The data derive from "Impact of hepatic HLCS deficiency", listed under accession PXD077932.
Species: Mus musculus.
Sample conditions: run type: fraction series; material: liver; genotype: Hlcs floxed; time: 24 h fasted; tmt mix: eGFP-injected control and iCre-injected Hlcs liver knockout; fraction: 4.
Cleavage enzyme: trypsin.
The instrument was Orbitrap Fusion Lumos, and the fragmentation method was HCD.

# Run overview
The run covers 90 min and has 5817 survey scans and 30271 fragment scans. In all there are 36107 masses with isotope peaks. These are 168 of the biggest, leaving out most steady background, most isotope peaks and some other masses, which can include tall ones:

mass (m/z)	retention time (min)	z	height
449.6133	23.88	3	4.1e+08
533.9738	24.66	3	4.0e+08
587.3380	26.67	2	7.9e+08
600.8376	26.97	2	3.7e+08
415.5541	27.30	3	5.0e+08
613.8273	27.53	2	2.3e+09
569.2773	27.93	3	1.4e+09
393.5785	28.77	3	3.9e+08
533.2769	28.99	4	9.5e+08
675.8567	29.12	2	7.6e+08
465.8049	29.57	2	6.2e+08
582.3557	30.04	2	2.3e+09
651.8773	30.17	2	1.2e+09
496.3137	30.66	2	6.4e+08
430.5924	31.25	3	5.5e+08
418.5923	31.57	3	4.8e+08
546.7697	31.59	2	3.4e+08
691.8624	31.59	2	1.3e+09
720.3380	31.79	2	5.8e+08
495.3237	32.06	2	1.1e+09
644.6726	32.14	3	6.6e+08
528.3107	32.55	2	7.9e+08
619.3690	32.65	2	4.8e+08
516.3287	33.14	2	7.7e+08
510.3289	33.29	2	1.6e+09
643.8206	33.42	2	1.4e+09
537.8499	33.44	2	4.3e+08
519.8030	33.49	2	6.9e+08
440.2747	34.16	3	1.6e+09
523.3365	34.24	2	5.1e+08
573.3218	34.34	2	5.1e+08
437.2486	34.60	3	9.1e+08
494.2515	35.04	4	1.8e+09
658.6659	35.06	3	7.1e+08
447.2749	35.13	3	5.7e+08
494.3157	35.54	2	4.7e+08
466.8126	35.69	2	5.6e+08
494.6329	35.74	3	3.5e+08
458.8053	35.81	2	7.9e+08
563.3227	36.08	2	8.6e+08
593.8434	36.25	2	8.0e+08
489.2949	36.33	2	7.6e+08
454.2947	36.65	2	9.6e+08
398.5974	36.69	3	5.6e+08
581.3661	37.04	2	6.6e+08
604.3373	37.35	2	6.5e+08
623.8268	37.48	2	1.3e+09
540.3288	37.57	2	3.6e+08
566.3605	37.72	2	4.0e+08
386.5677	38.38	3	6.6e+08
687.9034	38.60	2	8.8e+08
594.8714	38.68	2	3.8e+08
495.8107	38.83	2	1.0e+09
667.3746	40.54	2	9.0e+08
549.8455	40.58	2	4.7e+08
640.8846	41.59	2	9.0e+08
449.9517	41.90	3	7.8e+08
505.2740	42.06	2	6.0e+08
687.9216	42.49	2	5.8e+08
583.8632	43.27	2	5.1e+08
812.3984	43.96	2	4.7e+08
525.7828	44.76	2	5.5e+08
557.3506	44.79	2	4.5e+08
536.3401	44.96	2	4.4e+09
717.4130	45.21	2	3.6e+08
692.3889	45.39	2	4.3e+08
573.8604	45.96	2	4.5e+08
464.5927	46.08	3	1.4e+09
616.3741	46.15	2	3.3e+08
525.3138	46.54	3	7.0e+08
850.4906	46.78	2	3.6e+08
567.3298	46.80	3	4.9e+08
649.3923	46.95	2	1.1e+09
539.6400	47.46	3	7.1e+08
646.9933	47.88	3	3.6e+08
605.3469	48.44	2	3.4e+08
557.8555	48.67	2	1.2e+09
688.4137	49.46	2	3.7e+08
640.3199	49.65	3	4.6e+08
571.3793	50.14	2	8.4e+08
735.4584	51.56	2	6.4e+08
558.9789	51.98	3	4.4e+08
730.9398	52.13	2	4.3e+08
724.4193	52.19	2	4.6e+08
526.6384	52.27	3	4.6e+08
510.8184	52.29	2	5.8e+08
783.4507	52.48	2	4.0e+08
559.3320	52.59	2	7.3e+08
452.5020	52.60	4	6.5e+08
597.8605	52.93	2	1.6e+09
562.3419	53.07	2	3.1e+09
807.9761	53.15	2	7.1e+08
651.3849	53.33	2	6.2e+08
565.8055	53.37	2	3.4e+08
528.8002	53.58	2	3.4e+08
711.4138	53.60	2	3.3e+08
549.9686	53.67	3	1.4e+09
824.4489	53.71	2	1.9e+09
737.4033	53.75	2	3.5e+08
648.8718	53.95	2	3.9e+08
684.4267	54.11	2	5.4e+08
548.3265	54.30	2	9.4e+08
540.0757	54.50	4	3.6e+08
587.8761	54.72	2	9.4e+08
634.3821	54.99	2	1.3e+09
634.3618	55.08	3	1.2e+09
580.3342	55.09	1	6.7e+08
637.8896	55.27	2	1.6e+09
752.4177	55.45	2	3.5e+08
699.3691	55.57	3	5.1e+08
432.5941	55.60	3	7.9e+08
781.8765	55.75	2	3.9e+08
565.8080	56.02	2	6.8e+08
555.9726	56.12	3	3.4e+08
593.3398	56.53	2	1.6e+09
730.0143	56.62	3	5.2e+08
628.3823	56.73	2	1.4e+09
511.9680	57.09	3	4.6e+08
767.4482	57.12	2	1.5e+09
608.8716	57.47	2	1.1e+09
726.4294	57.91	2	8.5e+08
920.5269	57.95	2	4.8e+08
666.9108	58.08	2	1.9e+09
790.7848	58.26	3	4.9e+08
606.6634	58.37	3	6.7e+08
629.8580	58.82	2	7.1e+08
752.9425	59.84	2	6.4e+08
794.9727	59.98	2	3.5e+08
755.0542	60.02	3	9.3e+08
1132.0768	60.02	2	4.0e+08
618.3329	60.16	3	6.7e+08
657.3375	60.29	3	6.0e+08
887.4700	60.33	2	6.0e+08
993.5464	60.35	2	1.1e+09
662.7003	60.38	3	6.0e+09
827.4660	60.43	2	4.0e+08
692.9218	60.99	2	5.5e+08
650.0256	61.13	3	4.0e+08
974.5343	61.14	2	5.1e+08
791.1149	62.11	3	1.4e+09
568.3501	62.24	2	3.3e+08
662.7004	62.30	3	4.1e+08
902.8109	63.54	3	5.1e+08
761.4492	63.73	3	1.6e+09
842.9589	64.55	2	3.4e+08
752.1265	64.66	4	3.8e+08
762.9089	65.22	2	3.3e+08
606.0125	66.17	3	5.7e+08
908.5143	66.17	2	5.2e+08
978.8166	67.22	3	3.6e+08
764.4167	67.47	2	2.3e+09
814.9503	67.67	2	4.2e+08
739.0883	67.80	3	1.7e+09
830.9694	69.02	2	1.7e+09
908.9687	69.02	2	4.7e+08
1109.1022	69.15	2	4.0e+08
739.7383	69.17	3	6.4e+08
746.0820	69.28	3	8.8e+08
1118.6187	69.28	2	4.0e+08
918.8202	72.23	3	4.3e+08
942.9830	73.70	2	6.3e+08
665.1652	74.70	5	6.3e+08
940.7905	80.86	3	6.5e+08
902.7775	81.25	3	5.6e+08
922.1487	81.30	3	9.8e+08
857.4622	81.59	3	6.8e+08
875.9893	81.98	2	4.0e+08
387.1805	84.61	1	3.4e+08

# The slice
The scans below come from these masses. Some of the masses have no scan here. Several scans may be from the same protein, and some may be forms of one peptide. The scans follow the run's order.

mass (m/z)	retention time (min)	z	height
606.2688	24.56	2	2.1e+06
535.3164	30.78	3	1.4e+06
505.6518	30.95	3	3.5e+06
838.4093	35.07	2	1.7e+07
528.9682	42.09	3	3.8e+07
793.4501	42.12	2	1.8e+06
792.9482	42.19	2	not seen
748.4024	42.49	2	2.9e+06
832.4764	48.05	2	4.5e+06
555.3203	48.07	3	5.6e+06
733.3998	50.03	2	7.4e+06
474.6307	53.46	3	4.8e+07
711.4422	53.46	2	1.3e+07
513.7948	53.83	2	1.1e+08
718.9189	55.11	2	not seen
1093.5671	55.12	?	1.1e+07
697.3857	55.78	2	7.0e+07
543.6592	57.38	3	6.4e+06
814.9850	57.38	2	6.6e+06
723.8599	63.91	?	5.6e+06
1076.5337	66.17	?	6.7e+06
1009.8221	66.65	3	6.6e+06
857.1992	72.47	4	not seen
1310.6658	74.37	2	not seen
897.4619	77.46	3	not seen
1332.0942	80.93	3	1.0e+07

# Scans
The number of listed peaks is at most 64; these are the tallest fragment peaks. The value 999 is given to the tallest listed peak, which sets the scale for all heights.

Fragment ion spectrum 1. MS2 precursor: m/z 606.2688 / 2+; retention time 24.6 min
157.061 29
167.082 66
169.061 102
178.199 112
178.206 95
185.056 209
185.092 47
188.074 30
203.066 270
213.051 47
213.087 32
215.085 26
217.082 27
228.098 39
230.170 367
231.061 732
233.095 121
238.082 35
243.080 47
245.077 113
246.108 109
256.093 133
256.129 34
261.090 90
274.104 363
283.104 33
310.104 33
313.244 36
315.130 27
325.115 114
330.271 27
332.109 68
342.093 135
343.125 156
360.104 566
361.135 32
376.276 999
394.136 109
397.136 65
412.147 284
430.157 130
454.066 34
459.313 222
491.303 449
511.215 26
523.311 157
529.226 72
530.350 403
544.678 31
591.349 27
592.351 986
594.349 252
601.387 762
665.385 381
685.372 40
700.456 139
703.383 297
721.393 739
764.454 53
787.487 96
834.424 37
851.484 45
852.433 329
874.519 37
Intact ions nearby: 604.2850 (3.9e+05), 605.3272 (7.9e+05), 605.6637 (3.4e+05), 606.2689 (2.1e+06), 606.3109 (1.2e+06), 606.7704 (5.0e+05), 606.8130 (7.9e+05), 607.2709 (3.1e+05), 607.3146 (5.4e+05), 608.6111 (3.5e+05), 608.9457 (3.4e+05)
Leading candidate: DDEMETDK(+229.16)
How sure: very strong
Fragment annotation: y1 at 376.28, y3 at 592.35, y4 at 721.39, b2 at 231.06, b3 at 360.10, y2 at 491.30, intact tag at 230.17, y5 at 852.43, y4-18 at 703.38, a2 at 203.07, b3-18 at 342.09, int. EM-28 at 233.10, int. DE at 245.08, int. EM at 261.09, a3 at 332.11, int. EM-18 at 243.08, b2-18 at 213.05, y5-18 at 834.42, int. TD at 217.08

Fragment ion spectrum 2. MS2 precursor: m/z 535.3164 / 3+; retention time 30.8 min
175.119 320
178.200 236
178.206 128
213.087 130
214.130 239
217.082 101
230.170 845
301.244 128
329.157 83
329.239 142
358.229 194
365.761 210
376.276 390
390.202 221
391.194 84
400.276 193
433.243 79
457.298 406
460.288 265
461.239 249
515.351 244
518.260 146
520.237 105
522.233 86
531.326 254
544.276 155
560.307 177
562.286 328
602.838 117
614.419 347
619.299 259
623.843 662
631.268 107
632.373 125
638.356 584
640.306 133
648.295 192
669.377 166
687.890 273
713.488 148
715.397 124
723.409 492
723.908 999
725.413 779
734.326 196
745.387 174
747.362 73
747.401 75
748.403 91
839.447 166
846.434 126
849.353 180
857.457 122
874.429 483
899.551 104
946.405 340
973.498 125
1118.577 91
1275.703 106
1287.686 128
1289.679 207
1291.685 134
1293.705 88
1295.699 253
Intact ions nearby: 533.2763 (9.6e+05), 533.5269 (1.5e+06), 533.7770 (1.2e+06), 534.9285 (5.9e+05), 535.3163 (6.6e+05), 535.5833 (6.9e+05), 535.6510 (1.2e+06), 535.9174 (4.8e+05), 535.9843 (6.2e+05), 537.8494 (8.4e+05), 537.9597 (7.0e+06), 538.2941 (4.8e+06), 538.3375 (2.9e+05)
Leading candidate: (+229.16)-VAC(+57.02)QGEVVRK(+229.16)
How sure: very strong
Fragment annotation: intact tag at 230.17, y9^2 at 638.36, b6 at 874.43, y1 at 376.28, y3-17 at 614.42, y2-17 at 515.35, y4^2 at 365.76, b2 at 400.28, b3 at 560.31, b5 at 745.39, y4-17 at 713.49, b1 at 329.24, a1 at 301.24, a6 at 846.43, b7 at 973.50, y8^2 at 602.84, y9 at 1275.70, y6-17 at 899.55

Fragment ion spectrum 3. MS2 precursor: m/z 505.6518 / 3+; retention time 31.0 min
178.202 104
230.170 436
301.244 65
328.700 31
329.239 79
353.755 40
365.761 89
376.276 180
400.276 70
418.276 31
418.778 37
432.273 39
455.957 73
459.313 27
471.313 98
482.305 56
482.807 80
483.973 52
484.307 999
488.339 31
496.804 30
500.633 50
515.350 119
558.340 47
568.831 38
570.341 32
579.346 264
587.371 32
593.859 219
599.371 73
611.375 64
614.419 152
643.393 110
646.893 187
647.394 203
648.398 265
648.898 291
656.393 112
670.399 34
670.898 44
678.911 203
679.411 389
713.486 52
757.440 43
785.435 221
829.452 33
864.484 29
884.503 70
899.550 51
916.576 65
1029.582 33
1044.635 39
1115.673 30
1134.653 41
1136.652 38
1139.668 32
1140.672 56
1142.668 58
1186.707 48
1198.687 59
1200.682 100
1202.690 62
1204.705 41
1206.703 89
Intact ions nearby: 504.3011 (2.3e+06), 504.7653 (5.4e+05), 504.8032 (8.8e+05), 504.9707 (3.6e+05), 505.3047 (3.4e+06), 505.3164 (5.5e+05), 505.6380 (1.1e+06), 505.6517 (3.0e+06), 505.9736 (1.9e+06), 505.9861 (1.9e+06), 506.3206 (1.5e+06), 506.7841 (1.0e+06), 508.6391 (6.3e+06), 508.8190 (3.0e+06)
Leading candidate: (+229.16)-VAAQGEVVRK(+229.16)
How sure: very strong
Fragment annotation: intact tag at 230.17, b6 at 785.44, y9^2 at 593.86, y1 at 376.28, y3-17 at 614.42, y2-17 at 515.35, b5 at 656.39, b3 at 471.31, y4^2 at 365.76, b1 at 329.24, b4 at 599.37, b2 at 400.28, b7 at 884.50, y6 at 916.58, a1 at 301.24, y4-17 at 713.49, y6-17 at 899.55, y9 at 1186.71, y8^2 at 558.34, a6 at 757.44, y7 at 1044.64, b9^2 at 570.34, b9 at 1139.67, y8 at 1115.67

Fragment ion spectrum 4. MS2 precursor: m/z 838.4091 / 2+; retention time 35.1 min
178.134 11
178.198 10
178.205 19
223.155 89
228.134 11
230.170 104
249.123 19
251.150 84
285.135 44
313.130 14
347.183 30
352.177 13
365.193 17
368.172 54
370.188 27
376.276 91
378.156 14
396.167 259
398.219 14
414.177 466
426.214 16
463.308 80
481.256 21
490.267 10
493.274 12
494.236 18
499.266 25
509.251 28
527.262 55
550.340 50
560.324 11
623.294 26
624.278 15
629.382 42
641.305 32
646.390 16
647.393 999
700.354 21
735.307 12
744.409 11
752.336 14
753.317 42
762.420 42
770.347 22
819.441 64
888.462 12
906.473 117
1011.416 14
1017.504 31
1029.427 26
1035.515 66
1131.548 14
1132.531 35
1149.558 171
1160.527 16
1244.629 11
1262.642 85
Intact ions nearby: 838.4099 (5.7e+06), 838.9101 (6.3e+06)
Leading candidate: EFHLNESGDPSSK(+229.16)
How sure: very strong
Fragment annotation: y4 at 647.39, b3 at 414.18, b3-18 at 396.17, y9 at 1149.56, y7 at 906.47, intact tag at 230.17, y1 at 376.28, int. HL-28 at 223.16, y10 at 1262.64, int. HL at 251.15, y2 at 463.31, y8 at 1035.52, y6 at 819.44, b4 at 527.26, y3 at 550.34, int. FH at 285.14, y4-18 at 629.38, b6-17 at 753.32, y5 at 762.42, y9-17 at 1132.53, b5 at 641.31, y8-18 at 1017.50, b4-18 at 509.25, b5-18 at 623.29, b9 at 1029.43, a4 at 499.27, b6 at 770.35, y11^2 at 700.35, a2 at 249.12, int. HLNE at 494.24, int. HLN at 365.19, b5-17 at 624.28, b6-18 at 752.34, y9-18 at 1131.55, b9-18 at 1011.42, int. FHL at 398.22, y7-18 at 888.46, y5-18 at 744.41, int. LN at 228.13, y10-18 at 1244.63

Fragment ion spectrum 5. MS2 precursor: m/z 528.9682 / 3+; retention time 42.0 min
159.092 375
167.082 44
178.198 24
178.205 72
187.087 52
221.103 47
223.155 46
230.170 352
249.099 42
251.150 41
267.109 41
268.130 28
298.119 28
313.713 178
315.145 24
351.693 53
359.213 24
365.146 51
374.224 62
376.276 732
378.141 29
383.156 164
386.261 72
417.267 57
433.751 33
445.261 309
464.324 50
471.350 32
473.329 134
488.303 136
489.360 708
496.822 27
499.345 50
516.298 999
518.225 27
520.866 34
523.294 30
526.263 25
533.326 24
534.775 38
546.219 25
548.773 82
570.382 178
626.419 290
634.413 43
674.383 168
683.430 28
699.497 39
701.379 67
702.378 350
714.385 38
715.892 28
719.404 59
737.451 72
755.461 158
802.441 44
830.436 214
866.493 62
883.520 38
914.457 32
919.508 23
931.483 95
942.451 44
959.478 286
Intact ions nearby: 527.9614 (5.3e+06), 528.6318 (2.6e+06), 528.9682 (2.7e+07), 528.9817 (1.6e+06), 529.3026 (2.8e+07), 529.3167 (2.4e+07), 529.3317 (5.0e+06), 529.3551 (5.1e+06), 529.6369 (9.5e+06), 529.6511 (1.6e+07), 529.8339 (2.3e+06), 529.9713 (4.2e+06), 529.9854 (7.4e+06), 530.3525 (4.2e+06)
Leading candidate: (+229.16)-GSAAWQEHLK(+229.16)
How sure: very strong
Fragment annotation: b4 at 516.30, y1 at 376.28, y2 at 489.36, Imm-W at 159.09, intact tag at 230.17, b5 at 702.38, b3 at 445.26, y3 at 626.42, b7 at 959.48, b6 at 830.44, y3^2 at 313.71, a5 at 674.38, y4 at 755.46, a4 at 488.30, a7 at 931.48, b8^2 at 548.77, y4-18 at 737.45, y5-17 at 866.49, b2 at 374.22, a3 at 417.27, int. HL-28 at 223.16, a6 at 802.44, b7-17 at 942.45, int. EH-18 at 249.10, int. HL at 251.15, int. EH at 267.11, y5 at 883.52, y5-17^2 at 433.75, y2-18 at 471.35, prec-17^3 at 523.29, int. WQ at 315.15

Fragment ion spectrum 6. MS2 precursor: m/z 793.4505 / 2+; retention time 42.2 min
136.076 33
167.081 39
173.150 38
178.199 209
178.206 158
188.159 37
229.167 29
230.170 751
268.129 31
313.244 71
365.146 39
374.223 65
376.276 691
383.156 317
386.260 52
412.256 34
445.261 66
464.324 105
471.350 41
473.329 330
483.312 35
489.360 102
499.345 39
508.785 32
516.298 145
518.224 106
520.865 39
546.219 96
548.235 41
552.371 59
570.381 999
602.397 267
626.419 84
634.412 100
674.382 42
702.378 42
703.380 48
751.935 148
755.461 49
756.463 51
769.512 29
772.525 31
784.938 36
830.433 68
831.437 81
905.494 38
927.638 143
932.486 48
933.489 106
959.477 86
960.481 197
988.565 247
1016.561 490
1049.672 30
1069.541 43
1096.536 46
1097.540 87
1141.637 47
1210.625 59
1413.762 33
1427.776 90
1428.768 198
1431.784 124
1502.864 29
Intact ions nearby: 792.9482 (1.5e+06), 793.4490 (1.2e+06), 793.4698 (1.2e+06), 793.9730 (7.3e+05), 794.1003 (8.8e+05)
Leading candidate: (+229.16)-GSAAWQEHLK(+229.16) picked at isotope +1
How sure: very strong
Fragment annotation: intact tag at 230.17, y1 at 376.28, b7 iso1 at 960.48, b4 at 516.30, y2 at 489.36, b8 iso1 at 1097.54, b7 at 959.48, y3 at 626.42, b6 iso1 at 831.44, b6 at 830.43, b3 at 445.26, b2 at 374.22, y4 iso1 at 756.46, y4 at 755.46, b5 iso1 at 703.38, b8 at 1096.54, a5 at 674.38, b5 at 702.38, y2-18 at 471.35

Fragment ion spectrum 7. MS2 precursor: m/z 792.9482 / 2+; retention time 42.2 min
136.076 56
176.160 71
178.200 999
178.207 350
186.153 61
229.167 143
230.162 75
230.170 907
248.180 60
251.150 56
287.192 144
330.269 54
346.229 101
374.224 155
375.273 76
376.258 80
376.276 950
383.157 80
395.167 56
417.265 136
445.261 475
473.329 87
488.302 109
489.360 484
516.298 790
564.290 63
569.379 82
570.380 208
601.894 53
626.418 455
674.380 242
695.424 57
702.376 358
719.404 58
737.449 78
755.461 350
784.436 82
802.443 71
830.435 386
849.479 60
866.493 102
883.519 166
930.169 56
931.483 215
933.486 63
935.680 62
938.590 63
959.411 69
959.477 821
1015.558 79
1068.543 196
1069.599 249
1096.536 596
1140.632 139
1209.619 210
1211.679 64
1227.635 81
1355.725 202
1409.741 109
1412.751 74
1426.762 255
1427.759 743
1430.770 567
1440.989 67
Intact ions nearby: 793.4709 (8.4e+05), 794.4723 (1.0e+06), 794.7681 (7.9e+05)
Same neutral mass as scan 5, in a different charge state and at about the same time. Shared peaks include scan 5's b5, b6, b7, y1, y2, y3, y4 and y5.
Leading candidate: (+229.16)-GSAAWQEHLK(+229.16)
How sure: very strong
Fragment annotation: y1 at 376.28, intact tag at 230.17, b7 at 959.48, b4 at 516.30, b8 at 1096.54, y2 at 489.36, b3 at 445.26, y3 at 626.42, b6 at 830.44, b5 at 702.38, y4 at 755.46, y6 at 1069.60, a5 at 674.38, a7 at 931.48, b9 at 1209.62, a8 at 1068.54, y5 at 883.52, b2 at 374.22, b1 at 287.19, y7 at 1140.63, a3 at 417.27, a4 at 488.30, y5-17 at 866.49, a2 at 346.23, prec-17^2 at 784.44, y4-18 at 737.45, a6 at 802.44, y8 at 1211.68, int. HL at 251.15, int. QEH at 395.17

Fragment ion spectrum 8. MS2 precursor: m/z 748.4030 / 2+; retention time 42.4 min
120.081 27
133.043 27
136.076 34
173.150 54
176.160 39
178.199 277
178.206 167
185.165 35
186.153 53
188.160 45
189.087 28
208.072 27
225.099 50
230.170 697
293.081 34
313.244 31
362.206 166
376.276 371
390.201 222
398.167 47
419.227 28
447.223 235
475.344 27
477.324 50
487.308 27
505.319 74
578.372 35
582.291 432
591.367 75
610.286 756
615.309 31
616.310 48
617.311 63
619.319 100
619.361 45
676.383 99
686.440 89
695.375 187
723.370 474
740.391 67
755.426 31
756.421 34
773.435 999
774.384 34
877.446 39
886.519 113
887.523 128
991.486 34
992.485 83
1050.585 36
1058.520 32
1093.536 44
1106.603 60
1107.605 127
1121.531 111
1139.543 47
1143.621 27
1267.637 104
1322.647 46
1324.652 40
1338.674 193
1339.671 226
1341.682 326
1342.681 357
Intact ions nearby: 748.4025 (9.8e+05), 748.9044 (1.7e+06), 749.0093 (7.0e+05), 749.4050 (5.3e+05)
Leading candidate: (+229.16)-C(+57.02)GYLPGNEK(+229.16)
How sure: very strong
Fragment annotation: y5 at 773.44, b3 at 610.29, intact tag at 230.17, b4 at 723.37, a3 at 582.29, y1 at 376.28, b2 at 447.22, b1 at 390.20, a4 at 695.38, a1 at 362.21, y6 iso1 at 887.52, y6 at 886.52, y4 at 676.38, y2 at 505.32, y8 at 1106.60, int. PGNE at 398.17, y3 at 619.36, b6 at 877.45, Imm-Y at 136.08, b7 at 991.49, y5-18 at 755.43, a2 at 419.23, Imm-C(cam) at 133.04, y2-18 at 487.31

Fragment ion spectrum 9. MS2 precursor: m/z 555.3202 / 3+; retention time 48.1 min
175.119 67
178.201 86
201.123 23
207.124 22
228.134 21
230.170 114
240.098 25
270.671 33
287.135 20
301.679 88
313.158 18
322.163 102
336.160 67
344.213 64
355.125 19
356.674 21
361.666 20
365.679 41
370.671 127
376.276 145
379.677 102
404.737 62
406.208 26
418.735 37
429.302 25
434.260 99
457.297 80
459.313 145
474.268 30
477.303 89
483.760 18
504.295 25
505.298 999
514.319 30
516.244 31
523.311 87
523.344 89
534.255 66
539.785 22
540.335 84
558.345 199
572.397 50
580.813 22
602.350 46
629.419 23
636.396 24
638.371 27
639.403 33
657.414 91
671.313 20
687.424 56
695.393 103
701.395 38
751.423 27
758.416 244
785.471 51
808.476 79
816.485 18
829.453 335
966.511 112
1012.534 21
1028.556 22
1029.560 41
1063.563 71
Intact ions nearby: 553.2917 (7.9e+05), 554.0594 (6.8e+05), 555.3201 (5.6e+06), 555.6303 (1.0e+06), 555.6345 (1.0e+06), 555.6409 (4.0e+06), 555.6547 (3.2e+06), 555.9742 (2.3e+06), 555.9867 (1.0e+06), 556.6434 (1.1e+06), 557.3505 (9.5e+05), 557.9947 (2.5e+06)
Leading candidate: (+229.16)-NLTVQQDIM(+15.99)K(+229.16)
How sure: very strong
Fragment annotation: b3 at 558.35, y2-64 at 459.31, y1 at 376.28, intact tag at 230.17, b4 at 657.41, y2 at 523.31, b3-18 at 540.34, b2 at 457.30, b1 at 344.21, y4-64 at 687.42, b5 at 785.47, y3-64 at 572.40, b4-18 at 639.40, y4 at 751.42, a2 at 429.30, y3 at 636.40, a4 at 629.42, b7 at 1028.56
Probable co-eluting peptide: (+229.16)-FGAPPHAGGGIGLER/3 at m/z 555.64, with y1 at 175.12, b2 at 434.26, y4 at 474.27, b3 at 505.30, b4 at 602.35, y7 at 701.40, y8 at 758.42, y9 at 829.45, y10 at 966.51, y11 at 1063.56

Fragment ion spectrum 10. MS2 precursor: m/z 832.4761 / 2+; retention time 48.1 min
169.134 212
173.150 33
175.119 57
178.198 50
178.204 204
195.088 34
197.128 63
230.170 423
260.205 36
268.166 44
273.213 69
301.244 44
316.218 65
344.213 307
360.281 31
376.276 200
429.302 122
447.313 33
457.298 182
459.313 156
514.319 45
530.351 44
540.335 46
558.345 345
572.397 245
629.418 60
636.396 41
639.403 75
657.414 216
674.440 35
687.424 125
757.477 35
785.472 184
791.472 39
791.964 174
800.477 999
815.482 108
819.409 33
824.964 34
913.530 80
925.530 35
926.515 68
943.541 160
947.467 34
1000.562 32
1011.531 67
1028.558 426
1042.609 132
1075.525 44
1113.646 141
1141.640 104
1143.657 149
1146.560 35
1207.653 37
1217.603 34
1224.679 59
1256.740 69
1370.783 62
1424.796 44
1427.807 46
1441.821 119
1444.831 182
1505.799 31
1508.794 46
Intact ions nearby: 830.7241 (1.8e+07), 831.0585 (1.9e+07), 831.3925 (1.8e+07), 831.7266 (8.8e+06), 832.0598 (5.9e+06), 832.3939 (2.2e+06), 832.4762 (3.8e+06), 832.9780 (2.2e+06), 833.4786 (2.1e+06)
The same neutral mass as scan 9, in a different charge state and at about the same time. The peaks in common include scan 9's b1, b2, b3, b4, b5, b7, y1 and y3.
Leading candidate: (+229.16)-NLTVQQDIM(+15.99)K(+229.16)
How sure: very strong
Fragment annotation: prec-64^2 at 800.48, b7 at 1028.56, intact tag at 230.17, b3 at 558.35, b1 at 344.21, y3-64 at 572.40, b4 at 657.41, y1 at 376.28, b5 at 785.47, b2 at 457.30, y6-64 at 943.54, y2-64 at 459.31, y8-64 at 1143.66, a8 at 1113.65, y7-64 at 1042.61, y4-64 at 687.42, a2 at 429.30, y5-64 at 815.48, b8 at 1141.64, b6 at 913.53, b4-18 at 639.40, y9-64 at 1256.74, b7-17 at 1011.53, a1 at 316.22, a4 at 629.42, b9-64 at 1224.68, b3-18 at 540.34, a3 at 530.35, y3 at 636.40, y8 at 1207.65, a5 at 757.48, a7 at 1000.56

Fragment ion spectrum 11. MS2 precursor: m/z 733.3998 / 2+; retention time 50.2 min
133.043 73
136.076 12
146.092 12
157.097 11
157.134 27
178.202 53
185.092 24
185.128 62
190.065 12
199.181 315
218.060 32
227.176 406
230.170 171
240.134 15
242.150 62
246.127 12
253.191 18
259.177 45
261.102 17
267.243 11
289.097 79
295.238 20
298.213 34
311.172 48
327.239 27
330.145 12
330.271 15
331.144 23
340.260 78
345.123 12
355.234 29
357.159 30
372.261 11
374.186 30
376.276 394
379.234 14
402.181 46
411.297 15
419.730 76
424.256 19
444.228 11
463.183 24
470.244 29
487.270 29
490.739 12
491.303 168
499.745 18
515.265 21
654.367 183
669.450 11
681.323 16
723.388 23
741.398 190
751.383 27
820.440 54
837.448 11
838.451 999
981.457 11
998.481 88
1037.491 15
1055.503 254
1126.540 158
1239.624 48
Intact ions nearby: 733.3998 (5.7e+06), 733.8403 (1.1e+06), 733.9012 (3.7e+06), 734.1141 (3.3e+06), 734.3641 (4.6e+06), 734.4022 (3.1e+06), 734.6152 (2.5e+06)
Leading candidate: ILLAGC(+57.02)PSYDK(+229.16)
How sure: very strong
Fragment annotation: y5 at 838.45, b2 at 227.18, y1 at 376.28, a2 at 199.18, y7 at 1055.50, y4 at 741.40, y3 at 654.37, intact tag at 230.17, y2 at 491.30, y8 at 1126.54, y6 at 998.48, int. AGC(+57.02) at 289.10, b3 at 340.26, y5^2 at 419.73, Imm-C(cam) at 133.04, int. LA at 185.13, int. LAG at 242.15, y5-18 at 820.44, y9 at 1239.62, int. LAGC(+57.02) at 402.18, int. LLA at 298.21, int. GC(+57.02) at 218.06, int. LLAG at 355.23, int. LA-28 at 157.13, int. PSYD at 463.18, int. PS at 185.09, y4-18 at 723.39, y6^2 at 499.75, b4 at 411.30, y7-18 at 1037.49, int. GC(+57.02)-28 at 190.07, int. C(+57.02)PS at 345.12, y6-18^2 at 490.74, Imm-Y at 136.08, y6-17 at 981.46, int. PS-28 at 157.10

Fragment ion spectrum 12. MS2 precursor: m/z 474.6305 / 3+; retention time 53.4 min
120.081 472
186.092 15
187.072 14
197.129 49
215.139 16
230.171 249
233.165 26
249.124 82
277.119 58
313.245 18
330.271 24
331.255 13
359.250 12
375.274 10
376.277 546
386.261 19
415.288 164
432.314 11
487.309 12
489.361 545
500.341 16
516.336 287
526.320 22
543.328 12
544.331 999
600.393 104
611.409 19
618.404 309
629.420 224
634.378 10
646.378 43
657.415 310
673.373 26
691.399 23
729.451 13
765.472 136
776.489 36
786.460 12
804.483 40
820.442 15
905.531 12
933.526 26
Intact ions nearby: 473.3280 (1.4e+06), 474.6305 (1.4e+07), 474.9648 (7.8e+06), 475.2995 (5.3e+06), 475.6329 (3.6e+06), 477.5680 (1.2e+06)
Leading candidate: K(+229.16)GEIFELK(+229.16)
How sure: strong
Fragment annotation: b3 at 544.33, y1 at 376.28, y2 at 489.36, Imm-F at 120.08, b4 at 657.42, y3 at 618.40, a3 at 516.34, intact tag at 230.17, a4 at 629.42, b2 at 415.29, y4 at 765.47, y3-18 at 600.39, int. FE-28 at 249.12, int. FE at 277.12, b5 at 804.48, a5 at 776.49, b6 at 933.53, a1 at 330.27, b3-18 at 526.32, int. GE at 187.07, a6 at 905.53, y1-17 at 359.25

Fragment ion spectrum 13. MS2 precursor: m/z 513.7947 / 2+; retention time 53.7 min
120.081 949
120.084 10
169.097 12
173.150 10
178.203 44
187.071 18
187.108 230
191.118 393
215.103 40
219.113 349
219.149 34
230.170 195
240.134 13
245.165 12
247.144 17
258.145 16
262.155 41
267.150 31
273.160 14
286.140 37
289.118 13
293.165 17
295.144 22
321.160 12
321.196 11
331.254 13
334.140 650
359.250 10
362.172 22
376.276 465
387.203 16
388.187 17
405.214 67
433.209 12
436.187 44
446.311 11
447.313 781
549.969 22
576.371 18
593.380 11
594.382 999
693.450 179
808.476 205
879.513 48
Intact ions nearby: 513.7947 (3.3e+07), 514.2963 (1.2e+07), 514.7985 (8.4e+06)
Leading candidate: FADVFAK(+229.16)
How sure: very strong
Fragment annotation: y3 at 594.38, Imm-F at 120.08, y2 at 447.31, b3 at 334.14, y1 at 376.28, a2 at 191.12, b2 at 219.11, int. DV-28 at 187.11, y5 at 808.48, intact tag at 230.17, y4 at 693.45, a4 at 405.21, y6 at 879.51, int. DV at 215.10, int. ADV at 286.14, int. VF-28 at 219.15, int. DVF at 362.17, y3-18 at 576.37, int. AD at 187.07, int. VF at 247.14, b4 at 433.21, y1-17 at 359.25

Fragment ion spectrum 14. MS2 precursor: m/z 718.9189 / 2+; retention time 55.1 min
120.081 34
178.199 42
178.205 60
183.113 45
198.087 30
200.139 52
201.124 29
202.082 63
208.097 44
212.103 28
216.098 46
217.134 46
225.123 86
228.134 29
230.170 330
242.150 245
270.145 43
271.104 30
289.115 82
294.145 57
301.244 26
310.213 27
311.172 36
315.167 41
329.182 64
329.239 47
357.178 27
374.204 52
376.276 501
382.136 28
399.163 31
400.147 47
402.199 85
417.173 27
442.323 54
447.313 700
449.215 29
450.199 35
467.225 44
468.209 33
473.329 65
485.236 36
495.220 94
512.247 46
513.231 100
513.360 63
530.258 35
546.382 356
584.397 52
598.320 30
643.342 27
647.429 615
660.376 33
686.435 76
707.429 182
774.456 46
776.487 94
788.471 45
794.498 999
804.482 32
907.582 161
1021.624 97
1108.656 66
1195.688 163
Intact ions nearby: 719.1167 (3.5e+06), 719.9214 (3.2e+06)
Leading candidate: LQSSNIFTVAK(+229.16)
How sure: very strong
Fragment annotation: y5 at 794.50, y2 at 447.31, y4 at 647.43, y1 at 376.28, y3 at 546.38, intact tag at 230.17, b2 at 242.15, y9 at 1195.69, y6 at 907.58, b5-17 at 513.23, y7 at 1021.62, y5-18 at 776.49, b2-17 at 225.12, int. SSNI at 402.20, int. SSN at 289.12, y8 at 1108.66, b3 at 329.18, int. SN at 202.08, int. NI-28 at 200.14, b5-18 at 512.25, int. QS at 216.10, int. TV-18 at 183.11, int. SNI at 315.17, b3-18 at 311.17, b5 at 530.26, Imm-F at 120.08, int. SSN-18 at 271.10, int. QS-18 at 198.09, int. TV at 201.12, int. NI at 228.13, b6 at 643.34, int. QSSN at 417.17

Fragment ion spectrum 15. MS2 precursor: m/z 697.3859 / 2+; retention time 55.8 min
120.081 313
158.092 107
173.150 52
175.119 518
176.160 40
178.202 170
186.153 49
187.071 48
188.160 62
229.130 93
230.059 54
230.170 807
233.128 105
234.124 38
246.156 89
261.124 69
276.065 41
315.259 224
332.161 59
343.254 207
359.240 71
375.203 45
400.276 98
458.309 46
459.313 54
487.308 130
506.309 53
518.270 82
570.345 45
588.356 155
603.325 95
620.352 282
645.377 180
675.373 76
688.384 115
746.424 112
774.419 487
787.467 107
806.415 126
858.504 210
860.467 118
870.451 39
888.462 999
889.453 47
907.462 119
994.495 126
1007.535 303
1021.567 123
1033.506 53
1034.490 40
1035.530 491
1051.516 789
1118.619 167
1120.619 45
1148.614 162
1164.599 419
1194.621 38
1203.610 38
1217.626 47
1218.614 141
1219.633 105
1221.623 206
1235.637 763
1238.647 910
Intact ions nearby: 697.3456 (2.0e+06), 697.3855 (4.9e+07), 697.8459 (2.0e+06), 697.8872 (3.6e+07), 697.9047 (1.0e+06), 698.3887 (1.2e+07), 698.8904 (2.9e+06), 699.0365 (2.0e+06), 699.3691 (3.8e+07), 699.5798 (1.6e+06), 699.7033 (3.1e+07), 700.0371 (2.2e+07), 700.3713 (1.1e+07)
Leading candidate: (+229.16)-LGSTGENFLAR
How sure: very strong
Fragment annotation: b7 at 888.46, intact tag at 230.17, y10 at 1051.52, y1 at 175.12, b8 at 1035.53, b6 at 774.42, Imm-F at 120.08, a8 at 1007.54, y5 at 620.35, a1 at 315.26, b1 at 343.25, b5 at 645.38, b9 at 1148.61, b4 at 588.36, b3 at 487.31, y9 at 994.50, y7 at 806.42, y8 at 907.46, a7 at 860.47, prec-18^2 at 688.38, a6 at 746.42, y1-17 at 158.09, b2 at 400.28, y5-17 at 603.33, y2-17 at 229.13, y2 at 246.16, y3 at 359.24, a3 at 459.31, y4 at 506.31, y10-18 at 1033.51, int. GE at 187.07, y8-18 at 889.45, y6^2 at 375.20, b4-18 at 570.35, a9 at 1120.62, y10-17 at 1034.49, b7-18 at 870.45

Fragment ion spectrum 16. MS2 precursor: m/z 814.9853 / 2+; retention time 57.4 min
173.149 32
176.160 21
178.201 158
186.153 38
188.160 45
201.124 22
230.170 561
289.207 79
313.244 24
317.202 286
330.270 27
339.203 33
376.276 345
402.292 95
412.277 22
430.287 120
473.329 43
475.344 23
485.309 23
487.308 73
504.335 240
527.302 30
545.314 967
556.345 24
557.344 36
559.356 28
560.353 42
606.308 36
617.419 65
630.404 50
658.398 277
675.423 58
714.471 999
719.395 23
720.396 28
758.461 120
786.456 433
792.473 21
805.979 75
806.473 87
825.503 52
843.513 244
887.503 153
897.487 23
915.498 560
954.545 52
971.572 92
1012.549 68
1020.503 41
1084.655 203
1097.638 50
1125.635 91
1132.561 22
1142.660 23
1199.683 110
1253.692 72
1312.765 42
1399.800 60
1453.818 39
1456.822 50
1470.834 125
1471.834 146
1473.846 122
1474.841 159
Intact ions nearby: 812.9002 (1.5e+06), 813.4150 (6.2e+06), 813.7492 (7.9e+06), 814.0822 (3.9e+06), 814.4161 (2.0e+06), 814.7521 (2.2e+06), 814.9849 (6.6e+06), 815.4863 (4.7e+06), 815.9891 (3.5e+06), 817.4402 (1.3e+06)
Leading candidate: (+229.16)-SIDLQEPLQK(+229.16)
How sure: very strong
Fragment annotation: y4 at 714.47, b3 at 545.31, intact tag at 230.17, b6 at 915.50, b5 at 786.46, y1 at 376.28, b1 at 317.20, b4 at 658.40, y5 at 843.51, y2 at 504.34, y7 at 1084.66, a6 at 887.50, a5 at 758.46, b2 at 430.29, y8 at 1199.68, a2 at 402.29, y6 at 971.57, b8 at 1125.64, prec-17^2 at 806.47, a1 at 289.21, prec-18^2 at 805.98, y2-17 at 487.31, b9 at 1253.69, b7 at 1012.55, y3 at 617.42, y6-17 at 954.55, y5-18 at 825.50, a8 at 1097.64, a4 at 630.40, y9 at 1312.77, int. PLQ at 339.20, b3-18 at 527.30, b6-18 at 897.49, b2-18 at 412.28

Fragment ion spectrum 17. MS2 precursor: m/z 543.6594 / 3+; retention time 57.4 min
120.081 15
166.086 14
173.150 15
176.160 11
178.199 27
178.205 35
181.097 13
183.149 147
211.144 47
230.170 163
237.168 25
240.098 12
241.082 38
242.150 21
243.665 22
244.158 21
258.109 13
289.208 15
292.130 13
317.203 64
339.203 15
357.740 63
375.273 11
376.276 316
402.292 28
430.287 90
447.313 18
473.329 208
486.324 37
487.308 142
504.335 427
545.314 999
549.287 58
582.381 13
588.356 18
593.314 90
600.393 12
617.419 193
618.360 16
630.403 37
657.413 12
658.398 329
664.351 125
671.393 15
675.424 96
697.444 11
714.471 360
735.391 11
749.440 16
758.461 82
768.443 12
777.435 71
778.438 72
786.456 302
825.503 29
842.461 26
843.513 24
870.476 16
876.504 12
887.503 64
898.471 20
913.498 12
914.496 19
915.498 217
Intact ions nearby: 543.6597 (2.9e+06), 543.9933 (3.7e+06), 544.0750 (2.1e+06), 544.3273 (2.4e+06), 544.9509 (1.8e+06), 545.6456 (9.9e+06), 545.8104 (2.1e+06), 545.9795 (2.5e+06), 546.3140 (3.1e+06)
The same neutral mass as scan 16, in a different charge state and at about the same time. The peaks in common include scan 16's b4, b5, b6, y1, y2, y3, y4 and y5.
Leading candidate: (+229.16)-SIDLQEPLQK(+229.16)
How sure: very strong
Fragment annotation: b3 at 545.31, y2 at 504.34, y4 at 714.47, b4 at 658.40, y1 at 376.28, b5 at 786.46, b6 at 915.50, y3 at 617.42, intact tag at 230.17, int. PL-28 at 183.15, y2-17 at 487.31, b2 at 430.29, a5 at 758.46, b1 at 317.20, a6 at 887.50, y4^2 at 357.74, int. PL at 211.14, y2-18 at 486.32, a4 at 630.40, y5-18 at 825.50, a2 at 402.29, y5 at 843.51, y2-17^2 at 244.16, int. LQ at 242.15, b6-17 at 898.47, int. PLQ at 339.20, a1 at 289.21, int. QE at 258.11, b5-18 at 768.44, y3-17 at 600.39, int. QE-18 at 240.10, y4-17 at 697.44

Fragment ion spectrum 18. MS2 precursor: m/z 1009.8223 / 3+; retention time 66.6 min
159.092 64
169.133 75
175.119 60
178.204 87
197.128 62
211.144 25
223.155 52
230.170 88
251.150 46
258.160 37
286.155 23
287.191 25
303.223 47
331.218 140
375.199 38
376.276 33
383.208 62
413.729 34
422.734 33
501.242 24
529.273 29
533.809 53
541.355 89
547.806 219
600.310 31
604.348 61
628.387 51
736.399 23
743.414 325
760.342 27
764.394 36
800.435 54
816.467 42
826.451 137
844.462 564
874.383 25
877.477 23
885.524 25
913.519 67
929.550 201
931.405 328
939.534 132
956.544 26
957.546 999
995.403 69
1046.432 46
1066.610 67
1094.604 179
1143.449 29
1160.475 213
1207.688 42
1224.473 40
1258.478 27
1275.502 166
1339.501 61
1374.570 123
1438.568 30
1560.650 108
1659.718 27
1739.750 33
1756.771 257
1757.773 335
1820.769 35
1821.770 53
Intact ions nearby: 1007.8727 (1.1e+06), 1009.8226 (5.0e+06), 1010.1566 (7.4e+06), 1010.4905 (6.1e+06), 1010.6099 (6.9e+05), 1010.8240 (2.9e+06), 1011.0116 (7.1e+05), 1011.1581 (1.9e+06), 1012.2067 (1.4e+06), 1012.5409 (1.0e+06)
Leading candidate: (+229.16)-TPLSDTLHLPVWVDNDGNC(+57.02)AAM(+15.99)AER
How sure: very strong
Fragment annotation: b7 at 957.55, b6 at 844.46, y16-64 iso1 at 1757.77, y9-64 at 931.41, b5 at 743.41, y16-64 at 1756.77, b8^2 at 547.81, y11-64 at 1160.48, a7 at 929.55, b8 at 1094.60, y12-64 at 1275.50, b1 at 331.22, b6-18 at 826.45, b7-18 at 939.53, y13-64 at 1374.57, y14-64 at 1560.65, b3 at 541.36, intact tag at 230.17, int. PV-28 at 169.13, y9 at 995.40, a8 at 1066.61, Imm-W at 159.09, int. PV at 197.13, int. PVW at 383.21, b9^2 at 604.35, y12 at 1339.50, y1 at 175.12, y16 iso1 at 1821.77, int. LH-28 at 223.16, b4 at 628.39, a1 at 303.22, y10-64 at 1046.43, int. LH at 251.15, b9 at 1207.69, a6 at 816.47, y11 at 1224.47, y3 at 375.20, y16 at 1820.77, y6-64 at 600.31, y13 at 1438.57, y5-64 at 529.27, y7-64 at 760.34, y15-64 at 1659.72, int. PL at 211.14, y8-64 at 874.38, y2-18 at 286.16

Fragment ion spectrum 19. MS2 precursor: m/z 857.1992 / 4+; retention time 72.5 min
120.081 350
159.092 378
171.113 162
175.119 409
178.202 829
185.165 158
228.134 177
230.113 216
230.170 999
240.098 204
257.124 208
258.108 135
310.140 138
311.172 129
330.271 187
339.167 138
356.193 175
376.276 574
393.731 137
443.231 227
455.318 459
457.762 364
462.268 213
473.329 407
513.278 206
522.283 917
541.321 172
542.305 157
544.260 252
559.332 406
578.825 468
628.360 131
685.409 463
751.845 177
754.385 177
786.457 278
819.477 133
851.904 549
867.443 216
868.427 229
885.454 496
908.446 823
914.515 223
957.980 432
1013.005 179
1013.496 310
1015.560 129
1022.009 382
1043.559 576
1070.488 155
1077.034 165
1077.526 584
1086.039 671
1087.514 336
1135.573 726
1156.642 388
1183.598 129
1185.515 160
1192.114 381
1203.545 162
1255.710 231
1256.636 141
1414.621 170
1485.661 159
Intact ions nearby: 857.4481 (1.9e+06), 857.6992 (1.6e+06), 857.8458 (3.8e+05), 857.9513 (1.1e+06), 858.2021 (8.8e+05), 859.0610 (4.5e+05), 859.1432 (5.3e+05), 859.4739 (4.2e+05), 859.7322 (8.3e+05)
Leading candidate: K(+229.16)PTETQELVQQVLSLATQDSDNPDLRDR
How sure: very strong
Fragment annotation: intact tag at 230.17, b7^2 at 522.28, y16^2 at 908.45, y20^2 at 1135.57, y19^2 at 1086.04, y19-17^2 at 1077.53, b7 at 1043.56, y15^2 at 851.90, y7 at 885.45, b8^2 at 578.83, b4 at 685.41, b2 at 455.32, y17^2 at 957.98, y1 at 175.12, y4 at 559.33, b8 at 1156.64, y18^2 at 1022.01, y21^2 at 1192.11, b6^2 at 457.76, y9 at 1087.51, y18-17^2 at 1013.50, b5 at 786.46, y9^2 at 544.26, b9 at 1255.71, y7-17 at 868.43, y7^2 at 443.23, b6 at 914.52, y7-18 at 867.44, int. TQ at 230.11, int. QQ at 257.12, b7-18^2 at 513.28, int. QE-18 at 240.10, a1 at 330.27, y18-18^2 at 1013.01, int. VQ at 228.13, y13^2 at 751.85, y6-17 at 754.39, int. VQQ at 356.19, y4-18 at 541.32, y12-17 at 1414.62, y19-18^2 at 1077.03, y10-17 at 1185.52, y13-17 at 1485.66, y4-17 at 542.31, y9-17 at 1070.49, y22^2 at 1256.64, b5^2 at 393.73, int. QE at 258.11, b9^2 at 628.36, y21-17^2 at 1183.60, a7 at 1015.56

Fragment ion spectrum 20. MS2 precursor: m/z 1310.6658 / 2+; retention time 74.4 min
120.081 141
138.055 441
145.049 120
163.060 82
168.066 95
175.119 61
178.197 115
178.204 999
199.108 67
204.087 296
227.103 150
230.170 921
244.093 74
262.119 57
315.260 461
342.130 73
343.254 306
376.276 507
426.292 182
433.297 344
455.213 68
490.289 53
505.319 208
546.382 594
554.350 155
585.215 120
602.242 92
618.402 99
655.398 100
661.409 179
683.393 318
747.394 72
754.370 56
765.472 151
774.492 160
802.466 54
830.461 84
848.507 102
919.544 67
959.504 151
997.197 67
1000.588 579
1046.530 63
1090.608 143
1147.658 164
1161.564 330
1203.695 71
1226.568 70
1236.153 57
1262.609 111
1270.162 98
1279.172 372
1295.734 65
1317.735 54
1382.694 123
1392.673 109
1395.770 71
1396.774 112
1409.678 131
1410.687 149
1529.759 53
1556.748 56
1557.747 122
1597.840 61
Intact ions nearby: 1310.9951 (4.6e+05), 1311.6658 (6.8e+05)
Leading candidate: (+229.16)-IM(+15.99)QEFESDTFFPEIDLGK(+229.16)
How sure: very strong
Fragment annotation: intact tag at 230.17, y3 at 546.38, y7 at 1000.59, y1 at 376.28, a1 at 315.26, y2 at 433.30, b8-64 at 1161.56, b4-64 at 683.39, b1 at 343.25, b2-64 at 426.29, y4 at 661.41, y8 at 1147.66, y5 at 774.49, b3-64 at 554.35, b6-64 at 959.50, b10-64 iso1 at 1410.69, Imm-F at 120.08, b10-64 at 1409.68, y10 iso1 at 1396.77, b9-64 at 1262.61, b5-64 at 830.46, b4 at 747.39, y10 at 1395.77, int. PEID at 455.21, b7-64 at 1046.53, y12 at 1597.84, b11-64 at 1556.75, b2 at 490.29

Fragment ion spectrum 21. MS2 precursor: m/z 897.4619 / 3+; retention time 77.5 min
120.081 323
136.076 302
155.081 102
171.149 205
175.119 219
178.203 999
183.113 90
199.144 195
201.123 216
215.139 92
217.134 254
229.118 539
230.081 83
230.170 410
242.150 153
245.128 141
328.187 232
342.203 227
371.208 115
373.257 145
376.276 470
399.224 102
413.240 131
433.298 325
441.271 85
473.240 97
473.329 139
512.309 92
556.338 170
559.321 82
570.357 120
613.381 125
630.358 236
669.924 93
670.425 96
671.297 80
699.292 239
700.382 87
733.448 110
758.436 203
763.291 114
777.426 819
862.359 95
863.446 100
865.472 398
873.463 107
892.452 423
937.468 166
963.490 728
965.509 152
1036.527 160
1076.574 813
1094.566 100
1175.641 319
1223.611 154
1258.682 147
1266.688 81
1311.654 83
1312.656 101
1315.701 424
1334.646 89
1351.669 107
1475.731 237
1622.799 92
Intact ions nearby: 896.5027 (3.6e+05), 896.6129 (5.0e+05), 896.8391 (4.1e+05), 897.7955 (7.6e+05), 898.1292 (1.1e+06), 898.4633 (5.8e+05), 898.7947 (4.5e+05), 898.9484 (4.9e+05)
Leading candidate: VVELAGLAPGPFC(+57.02)GM(+15.99)VLADFGAEVVR
How sure: moderate
Not ruled out: VVELAGLAP(+15.99)GPFC(+57.02)GMVLADFGAEVVR, very weak
The doubt is over which residue is modified.
Fragment annotation (top candidate): y7 at 777.43, y10 at 1076.57, y9 at 963.49, y13-64 at 1315.70, y8 at 892.45, Imm-F at 120.08, y11 at 1175.64, y14-64 at 1475.73, y6 at 630.36, b3 at 328.19, int. VEL at 342.20, y1 at 175.12, a2 at 171.15, b2 at 199.14, int. LAG at 242.15, y12-64 at 1258.68, y3 at 373.26, int. VELA at 413.24, int. VLAD at 399.22, y9-18^2 at 473.24, y15-64 at 1622.80, b5 at 512.31, b4 at 441.27

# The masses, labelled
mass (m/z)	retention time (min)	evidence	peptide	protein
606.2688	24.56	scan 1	DDEMETDK(+229.16)	Psme2
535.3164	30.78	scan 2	(+229.16)-VAC(+57.02)QGEVVRK(+229.16)	Eprs1
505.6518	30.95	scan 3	(+229.16)-VAAQGEVVRK(+229.16)	Eprs1
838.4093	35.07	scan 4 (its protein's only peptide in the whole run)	EFHLNESGDPSSK(+229.16)	Set (rests on one peptide)
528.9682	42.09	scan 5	(+229.16)-GSAAWQEHLK(+229.16)	Eprs1
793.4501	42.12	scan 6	(+229.16)-GSAAWQEHLK(+229.16) picked at isotope +1	Eprs1
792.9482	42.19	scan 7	(+229.16)-GSAAWQEHLK(+229.16)	Eprs1
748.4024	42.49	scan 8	(+229.16)-C(+57.02)GYLPGNEK(+229.16)	Psme2
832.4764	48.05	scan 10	(+229.16)-NLTVQQDIM(+15.99)K(+229.16)	Hagh
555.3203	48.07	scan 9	(+229.16)-NLTVQQDIM(+15.99)K(+229.16)	Hagh
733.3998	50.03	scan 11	ILLAGC(+57.02)PSYDK(+229.16)	Gne
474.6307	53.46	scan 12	K(+229.16)GEIFELK(+229.16)	Ap1b1 (or a close relative)
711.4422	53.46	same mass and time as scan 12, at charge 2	K(+229.16)GEIFELK(+229.16)	Ap1b1 (or a close relative)
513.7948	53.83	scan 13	FADVFAK(+229.16)	Amacr
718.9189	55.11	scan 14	LQSSNIFTVAK(+229.16)	Ap1b1
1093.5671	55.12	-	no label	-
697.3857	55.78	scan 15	(+229.16)-LGSTGENFLAR	Amacr
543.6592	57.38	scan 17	(+229.16)-SIDLQEPLQK(+229.16)	Gne
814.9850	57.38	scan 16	(+229.16)-SIDLQEPLQK(+229.16)	Gne
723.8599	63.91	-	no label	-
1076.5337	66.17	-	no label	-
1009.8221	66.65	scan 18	(+229.16)-TPLSDTLHLPVWVDNDGNC(+57.02)AAM(+15.99)AER	Gne
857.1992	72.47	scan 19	K(+229.16)PTETQELVQQVLSLATQDSDNPDLRDR	Ap1b1
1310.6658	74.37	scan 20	(+229.16)-IM(+15.99)QEFESDTFFPEIDLGK(+229.16)	Dhfr
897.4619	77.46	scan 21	VVELAGLAPGPFC(+57.02)GM(+15.99)VLADFGAEVVR (site uncertain)	Amacr
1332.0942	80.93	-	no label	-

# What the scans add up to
- Scans 1 and 8: 2 peptides of Proteasome activator complex subunit 2 (Psme2, P97372). These scans cover residues 75-82 and 91-99 of its 239 residues.
- Scans 2, 3, 5, 6 and 7: 3 peptides of Bifunctional glutamate/proline--tRNA ligase (Eprs1, Q8CGC7). These scans cover residues 130-139, 830-839 and 908-917 of its 1512 residues.
- Scans 11, 16, 17 and 18: 3 peptides of Bifunctional UDP-N-acetylglucosamine 2-epimerase/N-acetylmannosamine kinase (Gne, Q91WG8). These scans cover residues 178-188, 376-385 and 502-526 of its 722 residues.
- Scans 12, 14 and 19: 3 peptides of AP-1 complex subunit beta-1 (Ap1b1, O35643). These scans cover residues 12-19, 495-522 and 874-884 of its 943 residues. 1 of the peptides could also come from a close relative.
- Scans 13, 15 and 21: 3 peptides of Alpha-methylacyl-CoA racemase (Amacr, O09174). These scans cover residues 8-33, 37-47 and 270-276 of its 381 residues.